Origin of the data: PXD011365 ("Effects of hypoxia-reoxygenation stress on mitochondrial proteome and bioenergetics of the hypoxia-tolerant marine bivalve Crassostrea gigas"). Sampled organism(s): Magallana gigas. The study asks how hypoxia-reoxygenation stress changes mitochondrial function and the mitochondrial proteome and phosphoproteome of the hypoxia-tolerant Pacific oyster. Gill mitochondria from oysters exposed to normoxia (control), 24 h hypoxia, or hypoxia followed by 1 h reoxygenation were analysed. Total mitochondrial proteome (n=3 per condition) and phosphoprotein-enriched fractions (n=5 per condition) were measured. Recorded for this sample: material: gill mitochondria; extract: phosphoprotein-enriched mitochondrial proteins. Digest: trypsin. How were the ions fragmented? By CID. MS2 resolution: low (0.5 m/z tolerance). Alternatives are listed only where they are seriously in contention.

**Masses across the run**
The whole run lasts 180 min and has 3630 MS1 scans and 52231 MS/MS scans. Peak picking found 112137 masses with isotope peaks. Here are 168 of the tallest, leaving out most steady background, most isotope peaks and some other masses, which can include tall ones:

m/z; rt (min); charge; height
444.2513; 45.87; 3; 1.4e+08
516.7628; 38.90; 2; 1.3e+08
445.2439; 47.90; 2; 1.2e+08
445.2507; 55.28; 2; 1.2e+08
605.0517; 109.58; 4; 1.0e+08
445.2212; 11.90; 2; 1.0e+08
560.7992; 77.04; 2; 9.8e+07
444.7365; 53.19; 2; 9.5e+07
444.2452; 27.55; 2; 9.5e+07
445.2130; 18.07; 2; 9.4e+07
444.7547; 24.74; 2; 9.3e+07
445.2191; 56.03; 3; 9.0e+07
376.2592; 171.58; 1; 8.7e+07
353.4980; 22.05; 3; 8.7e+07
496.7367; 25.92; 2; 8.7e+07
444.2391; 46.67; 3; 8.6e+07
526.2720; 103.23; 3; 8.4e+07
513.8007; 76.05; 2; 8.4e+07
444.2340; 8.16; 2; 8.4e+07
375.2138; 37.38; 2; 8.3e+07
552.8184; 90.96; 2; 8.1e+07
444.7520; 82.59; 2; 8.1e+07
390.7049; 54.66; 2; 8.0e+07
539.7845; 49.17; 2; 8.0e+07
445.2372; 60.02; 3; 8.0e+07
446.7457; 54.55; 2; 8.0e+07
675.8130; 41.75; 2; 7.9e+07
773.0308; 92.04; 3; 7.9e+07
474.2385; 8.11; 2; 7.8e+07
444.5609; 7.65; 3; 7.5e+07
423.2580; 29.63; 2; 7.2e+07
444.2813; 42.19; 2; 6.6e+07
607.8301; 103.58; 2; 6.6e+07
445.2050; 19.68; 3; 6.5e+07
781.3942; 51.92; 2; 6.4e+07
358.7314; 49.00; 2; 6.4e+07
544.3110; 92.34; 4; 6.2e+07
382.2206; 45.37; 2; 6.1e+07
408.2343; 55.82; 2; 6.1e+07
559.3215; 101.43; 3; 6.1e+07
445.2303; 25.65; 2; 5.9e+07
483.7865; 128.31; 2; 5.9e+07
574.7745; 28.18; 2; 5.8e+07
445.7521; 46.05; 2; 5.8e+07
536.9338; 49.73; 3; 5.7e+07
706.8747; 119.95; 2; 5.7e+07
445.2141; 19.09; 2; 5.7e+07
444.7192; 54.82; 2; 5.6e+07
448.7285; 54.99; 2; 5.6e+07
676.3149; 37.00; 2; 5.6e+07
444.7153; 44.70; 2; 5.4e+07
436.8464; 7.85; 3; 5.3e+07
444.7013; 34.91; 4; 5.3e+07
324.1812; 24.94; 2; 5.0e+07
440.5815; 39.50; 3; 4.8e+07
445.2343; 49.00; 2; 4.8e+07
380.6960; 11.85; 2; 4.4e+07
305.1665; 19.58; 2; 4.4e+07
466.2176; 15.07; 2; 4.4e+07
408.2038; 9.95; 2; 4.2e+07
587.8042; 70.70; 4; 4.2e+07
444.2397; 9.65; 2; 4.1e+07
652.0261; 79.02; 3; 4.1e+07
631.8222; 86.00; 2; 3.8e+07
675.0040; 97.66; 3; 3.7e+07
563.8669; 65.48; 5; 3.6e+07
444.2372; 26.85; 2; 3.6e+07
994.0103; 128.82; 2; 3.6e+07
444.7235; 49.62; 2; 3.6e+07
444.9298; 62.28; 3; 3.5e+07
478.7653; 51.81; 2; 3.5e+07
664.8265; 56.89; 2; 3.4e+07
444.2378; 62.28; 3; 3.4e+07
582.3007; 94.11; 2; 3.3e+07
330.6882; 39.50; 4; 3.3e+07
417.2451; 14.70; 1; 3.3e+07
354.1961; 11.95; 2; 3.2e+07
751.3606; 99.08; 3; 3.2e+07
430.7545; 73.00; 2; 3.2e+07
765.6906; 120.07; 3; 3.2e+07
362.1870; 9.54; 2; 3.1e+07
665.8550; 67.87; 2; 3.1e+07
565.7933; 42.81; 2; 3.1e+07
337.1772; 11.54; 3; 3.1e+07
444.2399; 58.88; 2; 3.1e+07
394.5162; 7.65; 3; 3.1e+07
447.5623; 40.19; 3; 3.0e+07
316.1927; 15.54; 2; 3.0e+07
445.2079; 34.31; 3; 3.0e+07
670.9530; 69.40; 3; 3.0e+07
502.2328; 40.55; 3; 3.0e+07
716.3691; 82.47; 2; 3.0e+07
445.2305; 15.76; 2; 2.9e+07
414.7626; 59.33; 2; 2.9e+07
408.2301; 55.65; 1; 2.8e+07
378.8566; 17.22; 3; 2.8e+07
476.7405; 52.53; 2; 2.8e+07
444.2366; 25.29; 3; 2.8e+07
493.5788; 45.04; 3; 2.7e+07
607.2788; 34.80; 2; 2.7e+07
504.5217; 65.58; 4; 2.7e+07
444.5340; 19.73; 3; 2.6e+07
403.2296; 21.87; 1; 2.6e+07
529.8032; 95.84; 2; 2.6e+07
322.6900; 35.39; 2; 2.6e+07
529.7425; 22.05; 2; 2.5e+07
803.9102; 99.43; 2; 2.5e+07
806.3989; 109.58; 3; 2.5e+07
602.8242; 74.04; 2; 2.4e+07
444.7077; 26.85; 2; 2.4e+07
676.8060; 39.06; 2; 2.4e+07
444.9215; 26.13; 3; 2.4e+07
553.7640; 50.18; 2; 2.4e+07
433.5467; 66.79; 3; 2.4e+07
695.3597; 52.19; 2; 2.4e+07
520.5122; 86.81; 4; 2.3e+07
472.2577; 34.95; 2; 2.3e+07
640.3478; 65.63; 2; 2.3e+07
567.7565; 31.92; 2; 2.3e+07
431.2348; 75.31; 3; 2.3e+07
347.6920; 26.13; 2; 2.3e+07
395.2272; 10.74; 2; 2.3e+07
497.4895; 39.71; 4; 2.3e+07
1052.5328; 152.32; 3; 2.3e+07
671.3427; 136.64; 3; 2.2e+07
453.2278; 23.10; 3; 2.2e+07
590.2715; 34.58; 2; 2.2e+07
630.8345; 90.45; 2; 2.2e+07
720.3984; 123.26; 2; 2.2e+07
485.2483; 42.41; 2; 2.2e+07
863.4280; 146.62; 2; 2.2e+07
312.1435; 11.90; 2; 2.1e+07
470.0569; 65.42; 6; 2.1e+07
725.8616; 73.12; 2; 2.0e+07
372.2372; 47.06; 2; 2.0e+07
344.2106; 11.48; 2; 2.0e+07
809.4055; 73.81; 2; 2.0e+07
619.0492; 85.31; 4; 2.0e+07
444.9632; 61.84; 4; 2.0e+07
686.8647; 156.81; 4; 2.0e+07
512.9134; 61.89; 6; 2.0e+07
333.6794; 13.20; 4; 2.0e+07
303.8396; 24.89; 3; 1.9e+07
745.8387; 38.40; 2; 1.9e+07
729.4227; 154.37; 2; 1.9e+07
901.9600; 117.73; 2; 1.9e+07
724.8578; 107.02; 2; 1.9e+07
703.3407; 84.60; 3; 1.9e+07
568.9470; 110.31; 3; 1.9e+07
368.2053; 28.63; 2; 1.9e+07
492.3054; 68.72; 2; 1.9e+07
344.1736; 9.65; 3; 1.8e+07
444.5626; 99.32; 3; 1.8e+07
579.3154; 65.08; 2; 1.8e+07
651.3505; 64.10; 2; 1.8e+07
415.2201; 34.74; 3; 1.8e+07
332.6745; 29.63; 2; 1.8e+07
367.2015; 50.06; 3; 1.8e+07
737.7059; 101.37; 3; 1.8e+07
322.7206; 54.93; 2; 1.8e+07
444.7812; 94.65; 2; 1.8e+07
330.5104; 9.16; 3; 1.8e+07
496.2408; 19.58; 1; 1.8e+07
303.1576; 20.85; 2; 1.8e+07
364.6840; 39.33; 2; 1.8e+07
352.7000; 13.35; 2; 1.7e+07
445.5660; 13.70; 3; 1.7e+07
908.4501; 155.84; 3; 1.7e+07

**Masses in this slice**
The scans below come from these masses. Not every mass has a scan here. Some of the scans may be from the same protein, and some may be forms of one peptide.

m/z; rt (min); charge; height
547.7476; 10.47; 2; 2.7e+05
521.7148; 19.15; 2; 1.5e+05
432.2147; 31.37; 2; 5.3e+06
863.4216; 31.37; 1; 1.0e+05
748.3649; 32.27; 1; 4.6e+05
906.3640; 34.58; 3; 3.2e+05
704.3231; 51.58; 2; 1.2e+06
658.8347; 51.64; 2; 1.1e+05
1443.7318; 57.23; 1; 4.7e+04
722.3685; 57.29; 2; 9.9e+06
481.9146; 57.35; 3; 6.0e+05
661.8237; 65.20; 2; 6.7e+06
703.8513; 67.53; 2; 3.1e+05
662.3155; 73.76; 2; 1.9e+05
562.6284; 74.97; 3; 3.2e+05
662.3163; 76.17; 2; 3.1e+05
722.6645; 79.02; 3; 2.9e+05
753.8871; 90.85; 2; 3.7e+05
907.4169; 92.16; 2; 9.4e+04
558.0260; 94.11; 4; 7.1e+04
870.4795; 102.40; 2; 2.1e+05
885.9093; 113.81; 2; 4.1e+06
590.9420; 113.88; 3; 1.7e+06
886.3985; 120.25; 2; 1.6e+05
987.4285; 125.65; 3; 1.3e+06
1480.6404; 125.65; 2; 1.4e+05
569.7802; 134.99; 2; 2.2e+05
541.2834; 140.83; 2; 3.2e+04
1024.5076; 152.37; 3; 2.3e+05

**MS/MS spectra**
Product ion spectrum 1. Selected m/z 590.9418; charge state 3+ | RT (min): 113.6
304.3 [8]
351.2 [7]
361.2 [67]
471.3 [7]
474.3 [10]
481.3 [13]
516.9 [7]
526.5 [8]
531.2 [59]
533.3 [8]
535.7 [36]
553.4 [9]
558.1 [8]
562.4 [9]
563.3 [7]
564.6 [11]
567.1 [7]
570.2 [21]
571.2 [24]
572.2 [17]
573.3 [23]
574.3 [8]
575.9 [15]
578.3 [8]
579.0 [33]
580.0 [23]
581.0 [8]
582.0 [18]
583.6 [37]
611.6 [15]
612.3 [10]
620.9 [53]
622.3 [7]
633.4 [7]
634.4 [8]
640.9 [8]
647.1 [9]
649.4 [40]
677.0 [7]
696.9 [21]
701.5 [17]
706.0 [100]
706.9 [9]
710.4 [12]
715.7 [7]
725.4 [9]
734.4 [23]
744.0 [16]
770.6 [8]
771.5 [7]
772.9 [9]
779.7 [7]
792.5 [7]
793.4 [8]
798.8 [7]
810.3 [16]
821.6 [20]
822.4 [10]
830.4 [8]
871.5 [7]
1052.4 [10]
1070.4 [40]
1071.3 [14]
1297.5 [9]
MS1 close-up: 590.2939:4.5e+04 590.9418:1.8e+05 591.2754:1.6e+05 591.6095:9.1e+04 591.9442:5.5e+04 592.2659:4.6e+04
Fragment annotation: 304.3 is y2, 361.2 is y3, 474.3 is y4, 531.2 is y5, 701.5 is y7, 351.2 is y7(2+), 830.4 is y8, 481.3 is y9(2+), 821.6 is y15(2+), 647.1 is b6, 810.3 is b7, 471.3 is b8(2+), 1070.4 is b9, 535.7 is b9(2+), 620.9 is b11(2+), 1297.5 is b12, 649.4 is b12(2+), 706.0 is b13(2+), 734.4 is b14(2+), 798.8 is b15(2+), 570.2 is y6-H2O, 571.2 is y6-NH3, 558.1 is b5-H2O, 1052.4 is b9-H2O, 696.9 is b13-H2O(2+), 725.4 is b14-H2O(2+), 1071.3 is b9 isotope
Shortlist:
- EAFNNAYMELGGLGER 99%
Protein: Sodium/potassium-transporting ATPase subunit alpha (CGI_10005591, K1R0L4, Magallana gigas)

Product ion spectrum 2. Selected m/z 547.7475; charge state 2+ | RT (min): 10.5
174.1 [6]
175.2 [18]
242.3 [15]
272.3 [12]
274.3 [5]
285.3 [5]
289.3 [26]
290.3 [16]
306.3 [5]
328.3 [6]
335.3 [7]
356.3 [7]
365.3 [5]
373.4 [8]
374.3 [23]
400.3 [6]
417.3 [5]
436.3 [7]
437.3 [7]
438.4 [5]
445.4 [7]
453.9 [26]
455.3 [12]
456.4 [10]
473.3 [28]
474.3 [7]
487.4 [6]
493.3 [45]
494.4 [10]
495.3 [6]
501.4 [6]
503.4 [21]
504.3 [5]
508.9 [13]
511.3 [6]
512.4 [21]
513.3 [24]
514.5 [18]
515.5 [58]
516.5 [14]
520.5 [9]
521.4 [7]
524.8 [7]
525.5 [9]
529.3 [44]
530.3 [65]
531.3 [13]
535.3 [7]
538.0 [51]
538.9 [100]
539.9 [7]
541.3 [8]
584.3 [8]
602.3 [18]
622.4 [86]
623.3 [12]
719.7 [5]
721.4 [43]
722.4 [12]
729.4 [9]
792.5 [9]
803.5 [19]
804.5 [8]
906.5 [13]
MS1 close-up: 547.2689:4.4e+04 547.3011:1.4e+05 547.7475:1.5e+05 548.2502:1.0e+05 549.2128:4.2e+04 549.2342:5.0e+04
Fragment annotation: 175.2 is y1, 335.3 is y2, 436.3 is y3, 493.3 is y4, 622.4 is y5, 721.4 is y6, 792.5 is y7, 906.5 is y8, 453.9 is y8(2+), 374.3 is b4, 473.3 is b5, 602.3 is b6, 285.3 is b3-H2O, 356.3 is b4-H2O, 455.3 is b5-H2O, 584.3 is b6-H2O, 538.9 is precursor-H2O(2+), 474.3 is b5 isotope, 494.4 is y4 isotope, 623.3 is y5 isotope, 722.4 is y6 isotope
Shortlist:
- STNAVEGTC(+57.02)R 99%
Protein: Sodium/potassium-transporting ATPase subunit alpha (CGI_10005591, K1R0L4, Magallana gigas)

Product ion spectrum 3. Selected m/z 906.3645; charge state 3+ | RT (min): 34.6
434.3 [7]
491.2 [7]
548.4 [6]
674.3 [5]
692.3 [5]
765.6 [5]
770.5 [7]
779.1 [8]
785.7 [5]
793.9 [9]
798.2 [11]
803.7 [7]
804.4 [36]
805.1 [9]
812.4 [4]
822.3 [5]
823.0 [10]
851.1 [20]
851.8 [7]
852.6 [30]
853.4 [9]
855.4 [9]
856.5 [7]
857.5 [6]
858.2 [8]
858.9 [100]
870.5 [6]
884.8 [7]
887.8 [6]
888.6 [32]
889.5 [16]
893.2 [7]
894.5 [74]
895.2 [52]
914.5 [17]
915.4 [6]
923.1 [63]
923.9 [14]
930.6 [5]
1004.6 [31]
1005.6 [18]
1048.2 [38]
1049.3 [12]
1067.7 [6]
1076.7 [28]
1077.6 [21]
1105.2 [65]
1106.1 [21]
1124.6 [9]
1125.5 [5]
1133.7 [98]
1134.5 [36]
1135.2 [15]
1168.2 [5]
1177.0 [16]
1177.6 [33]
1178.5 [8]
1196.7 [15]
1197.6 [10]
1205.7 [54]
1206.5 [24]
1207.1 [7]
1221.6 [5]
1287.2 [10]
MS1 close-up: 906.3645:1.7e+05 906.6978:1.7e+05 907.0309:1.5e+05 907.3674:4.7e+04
Fragment annotation: none made
Shortlist: not identified

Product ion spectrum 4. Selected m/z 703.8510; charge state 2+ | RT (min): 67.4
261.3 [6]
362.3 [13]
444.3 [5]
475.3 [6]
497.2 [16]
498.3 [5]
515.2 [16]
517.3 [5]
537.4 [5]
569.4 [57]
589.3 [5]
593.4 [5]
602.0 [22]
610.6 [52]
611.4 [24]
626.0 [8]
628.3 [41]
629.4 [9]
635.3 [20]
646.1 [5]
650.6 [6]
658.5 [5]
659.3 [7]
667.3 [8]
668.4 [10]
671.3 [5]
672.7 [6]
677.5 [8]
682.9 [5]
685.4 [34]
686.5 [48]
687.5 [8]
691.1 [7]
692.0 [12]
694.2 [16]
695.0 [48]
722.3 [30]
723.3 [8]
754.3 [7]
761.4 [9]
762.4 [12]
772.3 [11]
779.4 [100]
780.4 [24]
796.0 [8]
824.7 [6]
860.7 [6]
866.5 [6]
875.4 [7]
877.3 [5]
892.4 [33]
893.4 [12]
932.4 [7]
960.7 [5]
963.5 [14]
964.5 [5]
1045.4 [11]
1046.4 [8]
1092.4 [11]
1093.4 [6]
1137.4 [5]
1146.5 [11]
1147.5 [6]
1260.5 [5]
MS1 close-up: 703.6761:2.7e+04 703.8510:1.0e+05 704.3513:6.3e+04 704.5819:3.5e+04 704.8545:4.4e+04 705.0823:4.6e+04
Fragment annotation: 261.3 is y2, 362.3 is y3, 475.3 is y4, 635.3 is y5, 722.3 is y6, 779.4 is y7, 892.4 is y8, 963.5 is y9, 1092.4 is y10, 610.6 is y11(2+), 444.3 is b4, 515.2 is b5, 628.3 is b6, 685.4 is b7, 772.3 is b8, 932.4 is b9, 1045.4 is b10, 1146.5 is b11, 1260.5 is b12, 761.4 is y7-H2O, 762.4 is y7-NH3, 875.4 is y8-NH3, 602.0 is y11-H2O(2+), 497.2 is b5-H2O, 667.3 is b7-H2O, 754.3 is b8-H2O, 695.0 is precursor-H2O(2+), 629.4 is b6 isotope, 723.3 is y6 isotope, 780.4 is y7 isotope, 893.4 is y8 isotope, 964.5 is y9 isotope, 1046.4 is b10 isotope, 1093.4 is y10 isotope, 1147.5 is b11 isotope
Shortlist:
- SVQEALGSC(+57.02)LTNK 99%
Protein: Serine hydroxymethyltransferase (CGI_10008707, K1QCY0, Magallana gigas)

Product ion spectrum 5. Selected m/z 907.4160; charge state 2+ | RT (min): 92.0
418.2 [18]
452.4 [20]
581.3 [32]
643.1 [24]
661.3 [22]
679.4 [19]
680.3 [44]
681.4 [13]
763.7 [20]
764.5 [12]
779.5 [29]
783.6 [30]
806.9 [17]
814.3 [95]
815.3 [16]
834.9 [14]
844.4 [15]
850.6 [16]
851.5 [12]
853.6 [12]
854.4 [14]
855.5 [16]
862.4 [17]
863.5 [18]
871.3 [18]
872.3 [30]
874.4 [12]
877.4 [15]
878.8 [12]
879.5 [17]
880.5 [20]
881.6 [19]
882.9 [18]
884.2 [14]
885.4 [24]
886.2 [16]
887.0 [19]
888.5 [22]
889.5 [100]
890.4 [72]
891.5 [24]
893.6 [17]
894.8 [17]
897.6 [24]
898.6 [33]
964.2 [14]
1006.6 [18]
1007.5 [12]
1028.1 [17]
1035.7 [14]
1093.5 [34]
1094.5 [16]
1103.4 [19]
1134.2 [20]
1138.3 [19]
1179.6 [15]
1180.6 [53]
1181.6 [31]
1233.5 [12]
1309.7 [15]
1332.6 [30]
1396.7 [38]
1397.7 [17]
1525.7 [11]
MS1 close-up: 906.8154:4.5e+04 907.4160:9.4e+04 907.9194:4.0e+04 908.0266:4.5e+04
Fragment annotation: 452.4 is y4, 581.3 is y5, 680.3 is y6, 779.5 is y7, 1006.6 is y9, 1093.5 is y10, 1180.6 is y11, 1309.7 is y12, 1396.7 is y13, 1525.7 is y14, 418.2 is b3, 1233.5 is b11, 898.6 is precursor-H2O(2+), 681.4 is y6 isotope, 1007.5 is y9 isotope, 1094.5 is y10 isotope, 1181.6 is y11 isotope, 1397.7 is y13 isotope
Shortlist:
- C(+71.04)NESESSVQVVESFAK 75%
- none of these 25%
Protein: Major facilitator superfamily (MFS) profile domain-containing protein (A0A8W8KVS0, Magallana gigas), if the peptide is right

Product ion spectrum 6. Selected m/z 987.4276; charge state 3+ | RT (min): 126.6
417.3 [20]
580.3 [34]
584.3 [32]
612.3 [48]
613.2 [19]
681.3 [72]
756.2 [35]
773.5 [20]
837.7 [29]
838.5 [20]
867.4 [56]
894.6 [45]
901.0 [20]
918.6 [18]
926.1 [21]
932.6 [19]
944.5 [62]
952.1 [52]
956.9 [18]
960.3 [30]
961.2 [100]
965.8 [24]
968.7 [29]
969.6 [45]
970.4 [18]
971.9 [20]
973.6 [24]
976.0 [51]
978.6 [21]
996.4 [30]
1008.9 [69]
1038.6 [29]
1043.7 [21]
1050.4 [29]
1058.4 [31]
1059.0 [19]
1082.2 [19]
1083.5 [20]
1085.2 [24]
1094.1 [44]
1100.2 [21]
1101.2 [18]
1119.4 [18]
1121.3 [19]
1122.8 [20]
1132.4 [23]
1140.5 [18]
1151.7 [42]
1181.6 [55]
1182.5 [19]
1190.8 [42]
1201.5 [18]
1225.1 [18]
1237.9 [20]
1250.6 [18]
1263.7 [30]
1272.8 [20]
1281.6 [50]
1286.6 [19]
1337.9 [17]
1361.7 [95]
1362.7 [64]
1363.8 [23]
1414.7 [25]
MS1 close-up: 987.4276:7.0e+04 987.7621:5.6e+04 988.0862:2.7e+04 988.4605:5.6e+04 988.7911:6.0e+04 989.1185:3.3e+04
Fragment annotation: 417.3 is y3, 580.3 is y4, 681.3 is y5, 867.4 is y6, 996.4 is y7, 1181.6 is y9, 837.7 is y13(2+), 894.6 is y14(2+), 952.1 is y15(2+), 1008.9 is y16(2+), 1094.1 is y18(2+), 1201.5 is y20(2+), 944.5 is b8, 1286.6 is b11, 1414.7 is b12, 1140.5 is b19(2+), 1190.8 is b20(2+), 1272.8 is b21(2+), 1038.6 is b18-H2O(2+), 1263.7 is b21-H2O(2+), 756.2 is b6-H2O or b13-H2O(2+), 1058.4 is b9 or y17(2+), 1182.5 is y9 isotope
Shortlist:
- EQWDSQAVNDLQDSYGQEWTYNQR 99%
Protein: Sodium/potassium-transporting ATPase subunit alpha (CGI_10005591, K1R0L4, Magallana gigas)

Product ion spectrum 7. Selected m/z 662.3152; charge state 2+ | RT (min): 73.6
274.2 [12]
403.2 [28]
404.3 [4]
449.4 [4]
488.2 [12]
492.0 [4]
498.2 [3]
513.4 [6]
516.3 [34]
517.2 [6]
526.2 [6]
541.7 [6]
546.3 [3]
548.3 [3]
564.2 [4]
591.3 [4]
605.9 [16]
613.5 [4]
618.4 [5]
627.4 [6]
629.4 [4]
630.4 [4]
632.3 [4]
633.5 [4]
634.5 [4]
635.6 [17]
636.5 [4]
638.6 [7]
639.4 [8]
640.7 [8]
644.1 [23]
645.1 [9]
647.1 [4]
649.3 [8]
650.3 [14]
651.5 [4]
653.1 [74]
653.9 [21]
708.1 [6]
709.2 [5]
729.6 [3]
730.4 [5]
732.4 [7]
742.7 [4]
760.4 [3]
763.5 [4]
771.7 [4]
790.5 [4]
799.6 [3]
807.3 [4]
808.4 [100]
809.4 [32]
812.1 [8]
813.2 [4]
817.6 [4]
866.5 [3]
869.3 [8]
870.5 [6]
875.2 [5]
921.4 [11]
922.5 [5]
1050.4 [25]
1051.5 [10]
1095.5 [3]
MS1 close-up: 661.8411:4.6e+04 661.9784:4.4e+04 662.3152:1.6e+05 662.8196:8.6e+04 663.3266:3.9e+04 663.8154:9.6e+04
Fragment annotation: 449.4 is y4, 564.2 is y5, 808.4 is y7, 921.4 is y8, 1050.4 is y9, 605.9 is y10(2+), 274.2 is b2, 403.2 is b3, 516.3 is b4, 760.4 is b6, 546.3 is y5-H2O, 498.2 is b4-H2O, 488.2 is a4, 653.1 is precursor-H2O(2+), 404.3 is b3 isotope, 517.2 is b4 isotope, 809.4 is y7 isotope, 922.5 is y8 isotope, 1051.5 is y9 isotope
Shortlist:
- IC(+57.02)EIPFN(+0.98)STNK 95%
Protein: Sodium/potassium-transporting ATPase subunit alpha (CGI_10005591, K1R0L4, Magallana gigas)

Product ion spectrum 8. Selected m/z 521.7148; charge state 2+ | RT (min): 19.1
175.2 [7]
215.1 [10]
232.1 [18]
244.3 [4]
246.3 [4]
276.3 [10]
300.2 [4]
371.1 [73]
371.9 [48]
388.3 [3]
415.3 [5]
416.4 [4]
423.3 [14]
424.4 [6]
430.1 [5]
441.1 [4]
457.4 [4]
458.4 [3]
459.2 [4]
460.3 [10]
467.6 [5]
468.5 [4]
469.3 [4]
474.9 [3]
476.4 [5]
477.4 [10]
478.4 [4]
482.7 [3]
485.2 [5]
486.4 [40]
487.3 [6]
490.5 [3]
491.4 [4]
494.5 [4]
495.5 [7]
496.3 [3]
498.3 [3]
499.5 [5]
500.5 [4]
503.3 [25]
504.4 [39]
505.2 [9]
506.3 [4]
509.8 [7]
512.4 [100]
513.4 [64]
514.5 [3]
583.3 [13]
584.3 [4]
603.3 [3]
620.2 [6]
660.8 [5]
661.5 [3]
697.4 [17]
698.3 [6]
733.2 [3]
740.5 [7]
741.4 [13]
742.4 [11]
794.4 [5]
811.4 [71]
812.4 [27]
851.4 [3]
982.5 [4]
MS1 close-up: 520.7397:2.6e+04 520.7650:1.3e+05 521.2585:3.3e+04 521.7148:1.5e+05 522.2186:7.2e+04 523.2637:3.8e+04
Fragment annotation: 175.2 is y1, 276.3 is y2, 423.3 is y3, 583.3 is y4, 697.4 is y5, 811.4 is y6, 486.4 is y7(2+), 232.1 is b2, 460.3 is b4, 620.2 is b5, 794.4 is y6-NH3, 477.4 is y7-H2O(2+), 215.1 is b2-NH3, 603.3 is b5-NH3, 851.4 is b7-NH3, 512.4 is precursor-H2O(2+), 584.3 is y4 isotope, 698.3 is y5 isotope, 812.4 is y6 isotope
Shortlist:
- AC(+57.02)NNC(+57.02)FTR 99%
Protein: Alpha2 adrenergic receptor (A0AAU8L217, Magallana gigas)

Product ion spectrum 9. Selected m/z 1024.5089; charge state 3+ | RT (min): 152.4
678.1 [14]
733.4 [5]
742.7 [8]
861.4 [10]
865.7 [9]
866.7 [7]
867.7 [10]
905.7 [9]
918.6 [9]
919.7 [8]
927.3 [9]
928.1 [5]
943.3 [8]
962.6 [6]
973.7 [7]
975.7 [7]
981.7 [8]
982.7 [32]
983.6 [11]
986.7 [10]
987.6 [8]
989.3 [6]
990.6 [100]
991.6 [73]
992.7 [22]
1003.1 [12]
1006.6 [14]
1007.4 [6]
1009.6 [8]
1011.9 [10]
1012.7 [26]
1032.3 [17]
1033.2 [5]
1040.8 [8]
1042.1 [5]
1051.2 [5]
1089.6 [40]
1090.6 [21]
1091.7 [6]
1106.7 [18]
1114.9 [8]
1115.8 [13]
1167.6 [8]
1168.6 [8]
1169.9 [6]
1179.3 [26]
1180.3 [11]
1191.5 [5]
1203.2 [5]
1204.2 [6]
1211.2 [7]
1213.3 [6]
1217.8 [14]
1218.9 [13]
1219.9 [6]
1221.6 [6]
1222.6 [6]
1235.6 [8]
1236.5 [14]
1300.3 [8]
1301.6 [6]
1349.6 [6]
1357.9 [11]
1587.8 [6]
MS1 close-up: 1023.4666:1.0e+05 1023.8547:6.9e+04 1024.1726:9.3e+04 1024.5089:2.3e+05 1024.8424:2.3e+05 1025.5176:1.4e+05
Fragment annotation: 990.6 is y8, 1089.6 is y9, 1217.8 is y10, 678.1 is y11(2+), 742.7 is y12(2+), 865.7 is y14(2+), 986.7 is y16(2+), 1051.2 is y17(2+), 1179.3 is y19(2+), 1235.6 is y20(2+), 1300.3 is y21(2+), 1357.9 is y22(2+), 905.7 is y22(3+), 943.3 is y23(3+), 1587.8 is b13, 927.3 is b15(2+), 1040.8 is b17(2+), 918.6 is b15-H2O(2+), 982.7 is b16-H2O(2+), 1032.3 is b17-H2O(2+), 1090.6 is y9 isotope, 1218.9 is y10 isotope
Shortlist:
- ENLDELKQELEMDEHKVPIEELYAR with an M+1 precursor 98%
Protein: Sodium/potassium-transporting ATPase subunit alpha (CGI_10005591, K1R0L4, Magallana gigas)

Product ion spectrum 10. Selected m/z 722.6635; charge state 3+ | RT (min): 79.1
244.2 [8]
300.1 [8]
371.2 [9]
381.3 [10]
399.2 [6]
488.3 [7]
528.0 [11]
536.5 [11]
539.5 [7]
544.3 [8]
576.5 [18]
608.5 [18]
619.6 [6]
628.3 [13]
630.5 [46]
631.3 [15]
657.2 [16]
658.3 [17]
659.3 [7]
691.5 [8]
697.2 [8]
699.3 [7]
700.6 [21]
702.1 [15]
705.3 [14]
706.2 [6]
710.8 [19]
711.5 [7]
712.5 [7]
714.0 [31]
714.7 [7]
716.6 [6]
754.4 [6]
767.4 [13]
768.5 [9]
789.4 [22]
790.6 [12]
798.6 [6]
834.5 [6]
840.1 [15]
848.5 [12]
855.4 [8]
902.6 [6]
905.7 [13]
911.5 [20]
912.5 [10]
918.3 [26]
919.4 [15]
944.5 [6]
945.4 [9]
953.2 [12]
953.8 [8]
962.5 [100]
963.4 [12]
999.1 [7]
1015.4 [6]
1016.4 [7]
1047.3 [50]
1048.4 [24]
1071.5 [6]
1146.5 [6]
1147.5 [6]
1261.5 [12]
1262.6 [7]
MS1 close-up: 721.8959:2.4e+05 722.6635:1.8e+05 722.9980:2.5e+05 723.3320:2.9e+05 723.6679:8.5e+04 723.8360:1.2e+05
Fragment annotation: 244.2 is y2, 767.4 is y7, 911.5 is y9, 1071.5 is y10, 536.5 is y10(2+), 754.4 is y14(2+), 628.3 is b11(2+), 657.2 is b12(2+), 700.6 is b13(2+), 798.6 is b15(2+), 905.7 is b17(2+), 691.5 is b13-H2O(2+), 953.2 is b18-H2O(2+), 912.5 is y9 isotope
Shortlist:
- HSFSEAGESYC(+57.02)GSPVVDIPK 98%
Protein: Major facilitator superfamily (MFS) profile domain-containing protein (A0A8W8KVS0, Magallana gigas)

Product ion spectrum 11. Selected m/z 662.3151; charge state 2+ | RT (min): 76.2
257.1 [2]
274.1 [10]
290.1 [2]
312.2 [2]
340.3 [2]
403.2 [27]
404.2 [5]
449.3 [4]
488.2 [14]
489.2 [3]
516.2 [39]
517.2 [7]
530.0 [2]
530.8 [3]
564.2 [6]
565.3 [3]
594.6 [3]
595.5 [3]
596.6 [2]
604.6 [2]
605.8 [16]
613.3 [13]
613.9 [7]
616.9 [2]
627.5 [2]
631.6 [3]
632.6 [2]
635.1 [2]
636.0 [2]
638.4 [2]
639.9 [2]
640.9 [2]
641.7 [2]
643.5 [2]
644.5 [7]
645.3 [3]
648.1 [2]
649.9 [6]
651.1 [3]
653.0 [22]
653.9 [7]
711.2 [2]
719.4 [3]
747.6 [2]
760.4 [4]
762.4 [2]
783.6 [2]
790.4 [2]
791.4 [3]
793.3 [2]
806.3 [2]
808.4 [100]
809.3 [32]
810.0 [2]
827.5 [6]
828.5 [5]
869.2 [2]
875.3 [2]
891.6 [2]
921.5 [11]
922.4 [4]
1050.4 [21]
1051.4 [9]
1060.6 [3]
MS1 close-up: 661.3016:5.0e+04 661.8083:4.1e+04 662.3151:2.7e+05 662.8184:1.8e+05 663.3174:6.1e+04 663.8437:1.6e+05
Same precursor as scan 7, but 3 min later. Shared peaks include that scan's b4, b6, y4, y5, y7, y8, y9 and y10(2+).
Fragment annotation: 449.3 is y4, 564.2 is y5, 711.2 is y6, 808.4 is y7, 921.5 is y8, 1050.4 is y9, 605.8 is y10(2+), 274.1 is b2, 403.2 is b3, 516.2 is b4, 613.3 is b5, 760.4 is b6, 875.3 is b7, 791.4 is y7-NH3, 488.2 is a4, 653.0 is precursor-H2O(2+), 404.2 is b3 isotope, 517.2 is b4 isotope, 565.3 is y5 isotope, 809.3 is y7 isotope, 922.4 is y8 isotope, 1051.4 is y9 isotope
Shortlist:
- IC(+57.02)EIPFN(+0.98)STNK 95%
Protein: Sodium/potassium-transporting ATPase subunit alpha (CGI_10005591, K1R0L4, Magallana gigas)

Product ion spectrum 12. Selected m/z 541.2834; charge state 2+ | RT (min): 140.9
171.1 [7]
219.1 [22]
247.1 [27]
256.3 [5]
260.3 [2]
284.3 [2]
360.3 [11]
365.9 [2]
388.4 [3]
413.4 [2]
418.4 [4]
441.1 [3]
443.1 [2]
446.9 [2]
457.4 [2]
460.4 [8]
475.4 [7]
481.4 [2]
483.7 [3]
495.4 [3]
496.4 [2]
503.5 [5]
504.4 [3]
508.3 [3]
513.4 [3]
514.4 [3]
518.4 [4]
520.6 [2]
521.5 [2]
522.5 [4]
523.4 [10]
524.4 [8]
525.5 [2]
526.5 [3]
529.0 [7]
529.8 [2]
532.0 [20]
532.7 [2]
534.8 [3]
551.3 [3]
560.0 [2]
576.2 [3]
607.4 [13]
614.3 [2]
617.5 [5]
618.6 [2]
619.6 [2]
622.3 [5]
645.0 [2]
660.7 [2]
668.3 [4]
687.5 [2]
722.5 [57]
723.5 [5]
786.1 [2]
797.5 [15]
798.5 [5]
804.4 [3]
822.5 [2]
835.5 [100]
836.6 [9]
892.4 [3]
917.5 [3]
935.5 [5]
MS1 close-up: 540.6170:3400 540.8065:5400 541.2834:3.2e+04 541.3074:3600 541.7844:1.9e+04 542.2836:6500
Fragment annotation: 260.3 is y2, 460.4 is y4, 607.4 is y5, 722.5 is y6, 835.5 is y7, 247.1 is b2, 360.3 is b3, 622.3 is b5, 822.5 is b7, 935.5 is b8, 804.4 is b7-H2O, 917.5 is b8-H2O, 219.1 is a2, 532.0 is precursor-H2O(2+), 723.5 is y6 isotope, 836.6 is y7 isotope
Shortlist:
- DMLDFSILK 99%
Protein: Major facilitator superfamily (MFS) profile domain-containing protein (A0A8W8KVS0, Magallana gigas)

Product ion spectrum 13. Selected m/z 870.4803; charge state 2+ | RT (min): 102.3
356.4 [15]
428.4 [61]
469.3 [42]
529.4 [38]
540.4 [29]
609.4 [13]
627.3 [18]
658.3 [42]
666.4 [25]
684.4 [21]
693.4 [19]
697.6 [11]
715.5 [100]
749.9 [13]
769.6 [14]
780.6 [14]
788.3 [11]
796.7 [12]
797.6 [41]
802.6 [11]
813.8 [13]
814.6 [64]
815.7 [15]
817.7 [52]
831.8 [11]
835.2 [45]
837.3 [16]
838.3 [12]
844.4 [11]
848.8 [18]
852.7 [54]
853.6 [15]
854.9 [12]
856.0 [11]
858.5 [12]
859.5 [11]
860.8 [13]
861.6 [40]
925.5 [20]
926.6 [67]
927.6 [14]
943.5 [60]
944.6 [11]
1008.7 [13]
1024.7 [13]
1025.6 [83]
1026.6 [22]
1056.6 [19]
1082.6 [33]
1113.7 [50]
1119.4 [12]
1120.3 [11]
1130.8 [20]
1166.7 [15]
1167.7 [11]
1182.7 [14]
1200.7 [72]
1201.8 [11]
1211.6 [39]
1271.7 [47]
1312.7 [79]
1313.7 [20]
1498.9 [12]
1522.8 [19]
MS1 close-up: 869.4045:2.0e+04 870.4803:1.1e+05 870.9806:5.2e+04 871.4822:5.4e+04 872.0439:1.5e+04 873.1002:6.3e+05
Fragment annotation: 428.4 is y4, 529.4 is y5, 658.3 is y6, 715.5 is y7, 814.6 is y8, 943.5 is y9, 1056.6 is y10, 1113.7 is y11, 1200.7 is y12, 1271.7 is y13, 1498.9 is y15, 749.9 is y15(2+), 356.4 is b3, 469.3 is b4, 540.4 is b5, 627.3 is b6, 684.4 is b7, 797.6 is b8, 926.6 is b9, 1025.6 is b10, 1082.6 is b11, 1211.6 is b12, 1312.7 is b13, 1522.8 is b15, 925.5 is y9-H2O, 1182.7 is y12-H2O, 609.4 is b6-H2O, 666.4 is b7-H2O, 780.6 is b8-NH3, 861.6 is precursor-H2O(2+), 815.7 is y8 isotope, 927.6 is b9 isotope, 944.6 is y9 isotope, 1026.6 is b10 isotope, 1201.8 is y12 isotope, 1313.7 is b13 isotope
Shortlist:
- (+57.02)-IANLASGLEVGETPIAK 75%
- none of these 25%
Protein: Sodium/potassium-transporting ATPase subunit alpha (CGI_10005591, K1R0L4, Magallana gigas), if the peptide is right

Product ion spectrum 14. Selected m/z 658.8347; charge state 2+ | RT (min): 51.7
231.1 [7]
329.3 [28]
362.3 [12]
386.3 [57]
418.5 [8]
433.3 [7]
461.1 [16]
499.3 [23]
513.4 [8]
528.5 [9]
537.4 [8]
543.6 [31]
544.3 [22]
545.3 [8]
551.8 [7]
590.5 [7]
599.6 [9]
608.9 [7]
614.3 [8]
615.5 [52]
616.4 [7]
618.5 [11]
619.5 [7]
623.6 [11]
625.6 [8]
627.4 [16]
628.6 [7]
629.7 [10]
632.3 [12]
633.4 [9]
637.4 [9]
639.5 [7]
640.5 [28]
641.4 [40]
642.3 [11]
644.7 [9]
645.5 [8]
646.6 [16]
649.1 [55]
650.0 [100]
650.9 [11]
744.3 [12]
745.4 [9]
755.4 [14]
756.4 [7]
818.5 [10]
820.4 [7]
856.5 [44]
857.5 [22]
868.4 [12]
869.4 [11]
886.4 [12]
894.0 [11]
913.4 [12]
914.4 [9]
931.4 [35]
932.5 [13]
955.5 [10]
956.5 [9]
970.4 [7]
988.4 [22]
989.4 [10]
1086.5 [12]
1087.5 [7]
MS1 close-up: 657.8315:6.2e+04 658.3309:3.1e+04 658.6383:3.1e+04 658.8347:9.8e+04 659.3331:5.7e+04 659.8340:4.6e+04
Fragment annotation: 329.3 is y3, 386.3 is y4, 499.3 is y5, 627.4 is y6, 755.4 is y7, 856.5 is y8, 955.5 is y9, 1086.5 is y10, 543.6 is y10(2+), 231.1 is b2, 362.3 is b3, 461.1 is b4, 818.5 is b7, 931.4 is b8, 988.4 is b9, 544.3 is b5-H2O, 913.4 is b8-H2O, 970.4 is b9-H2O, 433.3 is a4, 650.0 is precursor-H2O(2+), 545.3 is b5-H2O isotope, 628.6 is y6 isotope, 756.4 is y7 isotope, 857.5 is y8 isotope, 932.5 is b8 isotope, 989.4 is b9 isotope, 1087.5 is y10 isotope
Shortlist:
- TEMVTQQLGPGR 99%
Protein: DnaJ-like protein subfamily B member 11 (CGI_10028542, K1QA79, Magallana gigas)

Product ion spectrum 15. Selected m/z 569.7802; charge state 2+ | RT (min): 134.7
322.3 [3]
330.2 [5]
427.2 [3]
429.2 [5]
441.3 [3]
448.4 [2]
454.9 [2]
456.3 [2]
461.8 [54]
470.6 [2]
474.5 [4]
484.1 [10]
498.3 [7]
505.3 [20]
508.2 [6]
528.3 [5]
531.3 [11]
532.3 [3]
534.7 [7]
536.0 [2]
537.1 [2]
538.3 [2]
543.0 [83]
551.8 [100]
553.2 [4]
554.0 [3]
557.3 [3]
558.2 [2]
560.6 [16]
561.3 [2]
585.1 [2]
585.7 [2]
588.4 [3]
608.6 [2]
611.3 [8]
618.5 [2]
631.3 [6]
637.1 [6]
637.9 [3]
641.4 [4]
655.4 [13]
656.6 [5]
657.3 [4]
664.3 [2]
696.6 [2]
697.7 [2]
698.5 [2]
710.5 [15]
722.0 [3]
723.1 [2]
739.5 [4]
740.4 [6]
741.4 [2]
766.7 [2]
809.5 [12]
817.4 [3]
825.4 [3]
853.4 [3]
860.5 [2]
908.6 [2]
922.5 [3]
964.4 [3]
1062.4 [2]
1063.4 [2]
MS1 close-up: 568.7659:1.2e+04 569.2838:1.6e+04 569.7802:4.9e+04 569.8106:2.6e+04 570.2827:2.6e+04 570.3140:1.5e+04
Fragment annotation: 322.3 is y2, 508.2 is y4, 655.4 is y5, 825.4 is y7, 922.5 is y8, 461.8 is y8(2+), 505.3 is y9(2+), 484.1 is b5, 631.3 is b6, 817.4 is b8, 964.4 is b9, 560.6 is precursor-H2O(2+)
Shortlist:
- (+42.01)-SSPGLFDAFR 99%
Protein: Dual oxidase maturation factor 1 (A0A8W8INN9, Magallana gigas)

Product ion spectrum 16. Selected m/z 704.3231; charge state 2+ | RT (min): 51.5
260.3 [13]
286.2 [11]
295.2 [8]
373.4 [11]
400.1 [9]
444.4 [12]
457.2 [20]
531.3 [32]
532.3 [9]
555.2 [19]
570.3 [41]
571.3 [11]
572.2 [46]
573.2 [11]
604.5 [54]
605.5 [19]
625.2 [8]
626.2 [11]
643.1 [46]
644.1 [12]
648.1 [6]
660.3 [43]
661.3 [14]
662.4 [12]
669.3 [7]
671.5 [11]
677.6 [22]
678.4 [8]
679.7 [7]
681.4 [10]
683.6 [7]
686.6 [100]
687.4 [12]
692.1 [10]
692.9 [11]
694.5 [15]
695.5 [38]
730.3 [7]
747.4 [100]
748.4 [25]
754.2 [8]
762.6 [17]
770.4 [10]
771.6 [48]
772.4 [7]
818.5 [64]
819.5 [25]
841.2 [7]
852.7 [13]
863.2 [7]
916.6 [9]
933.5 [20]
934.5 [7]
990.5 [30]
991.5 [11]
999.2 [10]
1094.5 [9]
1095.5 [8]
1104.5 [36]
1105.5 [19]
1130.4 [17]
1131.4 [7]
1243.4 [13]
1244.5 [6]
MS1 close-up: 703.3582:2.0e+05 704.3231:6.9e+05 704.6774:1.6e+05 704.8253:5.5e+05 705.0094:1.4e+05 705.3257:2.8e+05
Fragment annotation: 260.3 is y2, 373.4 is y3, 444.4 is y4, 531.3 is y5, 660.3 is y6, 747.4 is y7, 818.5 is y8, 933.5 is y9, 990.5 is y10, 1104.5 is y11, 286.2 is b2-H2O, 400.1 is b3-H2O, 457.2 is b4-H2O, 572.2 is b5-H2O, 1130.4 is b11-H2O, 1243.4 is b12-H2O, 695.5 is precursor-H2O(2+), 532.3 is y5 isotope, 748.4 is y7 isotope, 819.5 is y8 isotope, 934.5 is y9 isotope, 991.5 is y10 isotope, 1105.5 is y11 isotope
Shortlist:
- E(+14.02)C(+57.02)NGDASESALLK 90%
Protein: Sodium/potassium-transporting ATPase subunit alpha (CGI_10005591, K1R0L4, Magallana gigas)

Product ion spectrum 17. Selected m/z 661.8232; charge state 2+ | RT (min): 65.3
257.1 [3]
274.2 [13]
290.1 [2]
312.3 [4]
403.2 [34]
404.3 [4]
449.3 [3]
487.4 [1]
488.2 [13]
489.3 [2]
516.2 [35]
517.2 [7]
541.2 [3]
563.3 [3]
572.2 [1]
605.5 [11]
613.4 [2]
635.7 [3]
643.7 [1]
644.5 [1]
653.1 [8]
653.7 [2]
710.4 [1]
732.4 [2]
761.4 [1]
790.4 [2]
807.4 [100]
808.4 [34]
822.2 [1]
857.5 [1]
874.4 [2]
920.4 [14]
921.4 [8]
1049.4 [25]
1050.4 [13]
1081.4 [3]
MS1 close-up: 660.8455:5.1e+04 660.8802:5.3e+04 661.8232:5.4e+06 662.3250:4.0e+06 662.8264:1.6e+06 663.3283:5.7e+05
Compared with scan 11, this peptide measures about 0.98 Da lighter. Recurring here: scan 11's b2, b3, b4, y4 and y10(2+).
Fragment annotation: 449.3 is y4, 563.3 is y5, 807.4 is y7, 920.4 is y8, 1049.4 is y9, 605.5 is y10(2+), 274.2 is b2, 403.2 is b3, 516.2 is b4, 874.4 is b7, 257.1 is b2-NH3, 488.2 is a4, 653.1 is precursor-H2O(2+), 517.2 is b4 isotope, 808.4 is y7 isotope, 921.4 is y8 isotope, 1050.4 is y9 isotope
Shortlist:
- IC(+57.02)EIPFNSTNK 99%
Protein: Sodium/potassium-transporting ATPase subunit alpha (CGI_10005591, K1R0L4, Magallana gigas)

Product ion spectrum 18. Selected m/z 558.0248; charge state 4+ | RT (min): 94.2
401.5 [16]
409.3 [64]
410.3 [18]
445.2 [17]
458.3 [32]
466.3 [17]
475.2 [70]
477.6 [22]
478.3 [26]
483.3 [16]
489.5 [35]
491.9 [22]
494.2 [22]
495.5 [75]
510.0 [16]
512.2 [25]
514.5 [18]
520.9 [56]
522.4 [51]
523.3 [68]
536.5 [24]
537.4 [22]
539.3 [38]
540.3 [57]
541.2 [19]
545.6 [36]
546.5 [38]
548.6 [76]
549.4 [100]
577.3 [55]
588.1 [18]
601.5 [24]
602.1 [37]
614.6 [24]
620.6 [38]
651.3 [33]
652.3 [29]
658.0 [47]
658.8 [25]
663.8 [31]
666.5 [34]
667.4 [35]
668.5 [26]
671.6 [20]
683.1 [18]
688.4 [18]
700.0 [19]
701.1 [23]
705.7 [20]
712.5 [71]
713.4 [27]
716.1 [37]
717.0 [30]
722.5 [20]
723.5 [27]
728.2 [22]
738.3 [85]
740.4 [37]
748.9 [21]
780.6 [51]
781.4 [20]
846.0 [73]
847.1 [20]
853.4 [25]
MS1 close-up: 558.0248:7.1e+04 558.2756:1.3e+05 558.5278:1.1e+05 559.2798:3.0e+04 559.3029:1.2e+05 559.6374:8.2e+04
Fragment annotation: 409.3 is y3, 522.4 is y4, 651.3 is y5, 780.6 is y6, 545.6 is y9(2+), 483.3 is b4-NH3, 620.6 is b10(2+) or y15(3+), 410.3 is y3 isotope
Shortlist:
- QELEMDEHKVPIEELYAR 98%
Protein: Sodium/potassium-transporting ATPase subunit alpha (CGI_10005591, K1R0L4, Magallana gigas)

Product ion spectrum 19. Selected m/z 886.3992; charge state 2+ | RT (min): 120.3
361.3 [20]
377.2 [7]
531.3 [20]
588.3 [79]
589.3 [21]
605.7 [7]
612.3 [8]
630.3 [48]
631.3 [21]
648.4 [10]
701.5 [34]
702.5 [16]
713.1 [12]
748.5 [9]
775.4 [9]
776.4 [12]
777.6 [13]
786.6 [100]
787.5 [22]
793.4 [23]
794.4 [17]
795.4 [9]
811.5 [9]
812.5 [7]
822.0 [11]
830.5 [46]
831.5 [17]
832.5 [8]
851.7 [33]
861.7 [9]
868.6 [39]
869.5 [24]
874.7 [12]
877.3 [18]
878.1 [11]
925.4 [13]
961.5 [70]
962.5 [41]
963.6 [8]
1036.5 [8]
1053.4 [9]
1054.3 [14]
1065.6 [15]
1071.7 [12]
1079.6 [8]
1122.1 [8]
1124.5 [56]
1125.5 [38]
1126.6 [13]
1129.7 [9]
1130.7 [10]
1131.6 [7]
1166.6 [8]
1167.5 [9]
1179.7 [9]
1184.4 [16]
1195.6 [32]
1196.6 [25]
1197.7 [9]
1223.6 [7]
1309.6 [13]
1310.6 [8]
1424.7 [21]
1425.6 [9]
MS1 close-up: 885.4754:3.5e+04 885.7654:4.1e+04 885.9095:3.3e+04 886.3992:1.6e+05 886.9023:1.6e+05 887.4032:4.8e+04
Relative to scan 1, this peptide measures about 0.98 Da heavier. Shared peaks include scan 1's y3, y5, y7, y8 and y15(2+).
Fragment annotation: 361.3 is y3, 531.3 is y5, 588.3 is y6, 701.5 is y7, 830.5 is y8, 961.5 is y9, 1124.5 is y10, 1195.6 is y11, 1309.6 is y12, 1424.7 is y13, 713.1 is y13(2+), 786.6 is y14(2+), 822.0 is y15(2+), 648.4 is b6, 811.5 is b7, 630.3 is b6-H2O, 793.4 is b7-H2O, 925.4 is b8-NH3, 1053.4 is b9-H2O, 1054.3 is b9-NH3, 1166.6 is b10-H2O, 1167.5 is b10-NH3, 1223.6 is b11-H2O, 877.3 is precursor-H2O(2+), 589.3 is y6 isotope, 702.5 is y7 isotope, 831.5 is y8 isotope, 962.5 is y9 isotope, 1125.5 is y10 isotope, 1196.6 is y11 isotope, 1310.6 is y12 isotope, 1425.6 is y13 isotope
Shortlist:
- EAFN(+0.98)NAYMELGGLGER 75%
- EAFNN(+0.98)AYMELGGLGER 20%
Same sequence; the site is what is uncertain.
Protein: Sodium/potassium-transporting ATPase subunit alpha (CGI_10005591, K1R0L4, Magallana gigas)

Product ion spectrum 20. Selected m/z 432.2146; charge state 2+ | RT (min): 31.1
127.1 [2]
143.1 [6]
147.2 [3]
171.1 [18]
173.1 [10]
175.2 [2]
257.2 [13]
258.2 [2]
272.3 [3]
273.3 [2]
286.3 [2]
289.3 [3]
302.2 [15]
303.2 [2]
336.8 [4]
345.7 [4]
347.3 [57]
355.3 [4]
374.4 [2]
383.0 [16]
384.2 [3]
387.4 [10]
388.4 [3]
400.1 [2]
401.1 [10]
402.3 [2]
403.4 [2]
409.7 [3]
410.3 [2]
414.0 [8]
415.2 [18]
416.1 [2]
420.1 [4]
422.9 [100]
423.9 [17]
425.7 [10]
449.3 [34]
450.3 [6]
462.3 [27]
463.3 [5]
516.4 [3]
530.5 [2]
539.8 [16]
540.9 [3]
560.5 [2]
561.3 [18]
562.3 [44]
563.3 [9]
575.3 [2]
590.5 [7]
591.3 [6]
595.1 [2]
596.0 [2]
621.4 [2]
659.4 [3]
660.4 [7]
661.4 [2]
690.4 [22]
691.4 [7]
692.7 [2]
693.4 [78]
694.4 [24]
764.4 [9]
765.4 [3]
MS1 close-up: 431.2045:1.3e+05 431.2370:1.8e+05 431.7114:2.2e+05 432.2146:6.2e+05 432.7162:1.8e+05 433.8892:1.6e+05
Fragment annotation: 175.2 is y1, 289.3 is y2, 449.3 is y3, 562.3 is y4, 693.4 is y5, 347.3 is y5(2+), 764.4 is y6, 383.0 is y6(2+), 171.1 is b2, 302.2 is b3, 415.2 is b4, 575.3 is b5, 272.3 is y2-NH3, 143.1 is a2, 422.9 is precursor-H2O(2+), 416.1 is b4 isotope, 450.3 is y3 isotope, 563.3 is y4 isotope, 694.4 is y5 isotope, 765.4 is y6 isotope
Shortlist:
- VAMLC(+57.02)NR 99%
Protein: Sodium/potassium-transporting ATPase subunit alpha (CGI_10005591, K1R0L4, Magallana gigas)

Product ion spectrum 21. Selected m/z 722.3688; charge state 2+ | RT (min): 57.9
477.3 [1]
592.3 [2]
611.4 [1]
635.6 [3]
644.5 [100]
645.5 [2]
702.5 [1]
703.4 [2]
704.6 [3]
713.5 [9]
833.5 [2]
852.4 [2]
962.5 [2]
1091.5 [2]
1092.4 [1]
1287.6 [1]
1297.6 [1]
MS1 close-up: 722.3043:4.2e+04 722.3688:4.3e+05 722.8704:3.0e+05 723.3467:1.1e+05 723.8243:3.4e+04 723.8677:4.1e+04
Fragment annotation: 477.3 is y5, 592.3 is y6, 962.5 is y9, 1091.5 is y10, 644.5 is y12(2+), 611.4 is b6, 852.4 is b8, 1297.6 is b13, 703.4 is y7-NH3, 713.5 is precursor-H2O(2+), 1092.4 is y10 isotope
Shortlist:
- GVPVEEIQDTSAAK 99%
Protein: Sodium/potassium-transporting ATPase subunit alpha (CGI_10005591, K1R0L4, Magallana gigas)

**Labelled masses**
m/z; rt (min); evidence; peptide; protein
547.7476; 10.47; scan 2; STNAVEGTC(+57.02)R; Sodium/potassium-transporting ATPase subunit alpha (K1R0L4)
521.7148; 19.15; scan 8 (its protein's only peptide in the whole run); AC(+57.02)NNC(+57.02)FTR; Alpha2 adrenergic receptor (A0AAU8L217) (rests on one peptide)
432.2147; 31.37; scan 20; VAMLC(+57.02)NR; Sodium/potassium-transporting ATPase subunit alpha (K1R0L4)
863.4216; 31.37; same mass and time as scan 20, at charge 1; VAMLC(+57.02)NR; Sodium/potassium-transporting ATPase subunit alpha (K1R0L4)
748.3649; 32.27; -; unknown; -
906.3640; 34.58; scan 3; unknown; -
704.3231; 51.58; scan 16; E(+14.02)C(+57.02)NGDASESALLK; Sodium/potassium-transporting ATPase subunit alpha (K1R0L4)
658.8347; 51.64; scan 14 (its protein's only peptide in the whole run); TEMVTQQLGPGR; DnaJ-like protein subfamily B member 11 (K1QA79) (rests on one peptide)
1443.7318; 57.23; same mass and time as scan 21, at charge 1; GVPVEEIQDTSAAK; Sodium/potassium-transporting ATPase subunit alpha (K1R0L4)
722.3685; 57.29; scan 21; GVPVEEIQDTSAAK; Sodium/potassium-transporting ATPase subunit alpha (K1R0L4)
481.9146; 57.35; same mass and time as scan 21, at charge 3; GVPVEEIQDTSAAK; Sodium/potassium-transporting ATPase subunit alpha (K1R0L4)
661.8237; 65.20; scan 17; IC(+57.02)EIPFNSTNK; Sodium/potassium-transporting ATPase subunit alpha (K1R0L4)
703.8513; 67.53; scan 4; SVQEALGSC(+57.02)LTNK; Serine hydroxymethyltransferase (K1QCY0)
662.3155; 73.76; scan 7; IC(+57.02)EIPFN(+0.98)STNK; Sodium/potassium-transporting ATPase subunit alpha (K1R0L4)
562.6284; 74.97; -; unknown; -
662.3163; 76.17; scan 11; IC(+57.02)EIPFN(+0.98)STNK; Sodium/potassium-transporting ATPase subunit alpha (K1R0L4)
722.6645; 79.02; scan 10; HSFSEAGESYC(+57.02)GSPVVDIPK; Major facilitator superfamily (MFS) profile domain-containing protein (A0A8W8KVS0)
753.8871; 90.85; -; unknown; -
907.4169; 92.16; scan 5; C(+71.04)NESESSVQVVESFAK (uncertain); Major facilitator superfamily (MFS) profile domain-containing protein (A0A8W8KVS0), if the peptide is right
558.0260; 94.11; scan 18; QELEMDEHKVPIEELYAR; Sodium/potassium-transporting ATPase subunit alpha (K1R0L4)
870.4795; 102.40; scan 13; (+57.02)-IANLASGLEVGETPIAK (uncertain); Sodium/potassium-transporting ATPase subunit alpha (K1R0L4), if the peptide is right
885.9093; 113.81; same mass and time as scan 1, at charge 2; EAFNNAYMELGGLGER; Sodium/potassium-transporting ATPase subunit alpha (K1R0L4)
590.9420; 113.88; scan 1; EAFNNAYMELGGLGER; Sodium/potassium-transporting ATPase subunit alpha (K1R0L4)
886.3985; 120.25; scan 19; EAFN(+0.98)NAYMELGGLGER (site uncertain); Sodium/potassium-transporting ATPase subunit alpha (K1R0L4)
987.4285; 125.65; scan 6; EQWDSQAVNDLQDSYGQEWTYNQR; Sodium/potassium-transporting ATPase subunit alpha (K1R0L4)
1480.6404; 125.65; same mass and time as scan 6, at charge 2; EQWDSQAVNDLQDSYGQEWTYNQR; Sodium/potassium-transporting ATPase subunit alpha (K1R0L4)
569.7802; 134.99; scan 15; (+42.01)-SSPGLFDAFR; Dual oxidase maturation factor 1 (A0A8W8INN9)
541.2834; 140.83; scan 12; DMLDFSILK; Major facilitator superfamily (MFS) profile domain-containing protein (A0A8W8KVS0)
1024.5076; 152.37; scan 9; ENLDELKQELEMDEHKVPIEELYAR with an M+1 precursor; Sodium/potassium-transporting ATPase subunit alpha (K1R0L4)

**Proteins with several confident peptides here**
- Scans 1, 2, 6, 7, 9, 11, 16, 17, 18, 19, 20 and 21: 9 peptides of Sodium/potassium-transporting ATPase subunit alpha (CGI_10005591, K1R0L4, Magallana gigas). These scans cover residues 74-98, 290-299, 468-474, 490-502, 521-531, 562-577, 675-688 and 915-938 of its 1050 residues. Scan 13 may belong here too.
- Scans 10 and 12: 2 peptides of Major facilitator superfamily (MFS) profile domain-containing protein (A0A8W8KVS0, Magallana gigas). These scans cover residues 297-316 and 479-487 of its 700 residues. Scan 5 may belong here too.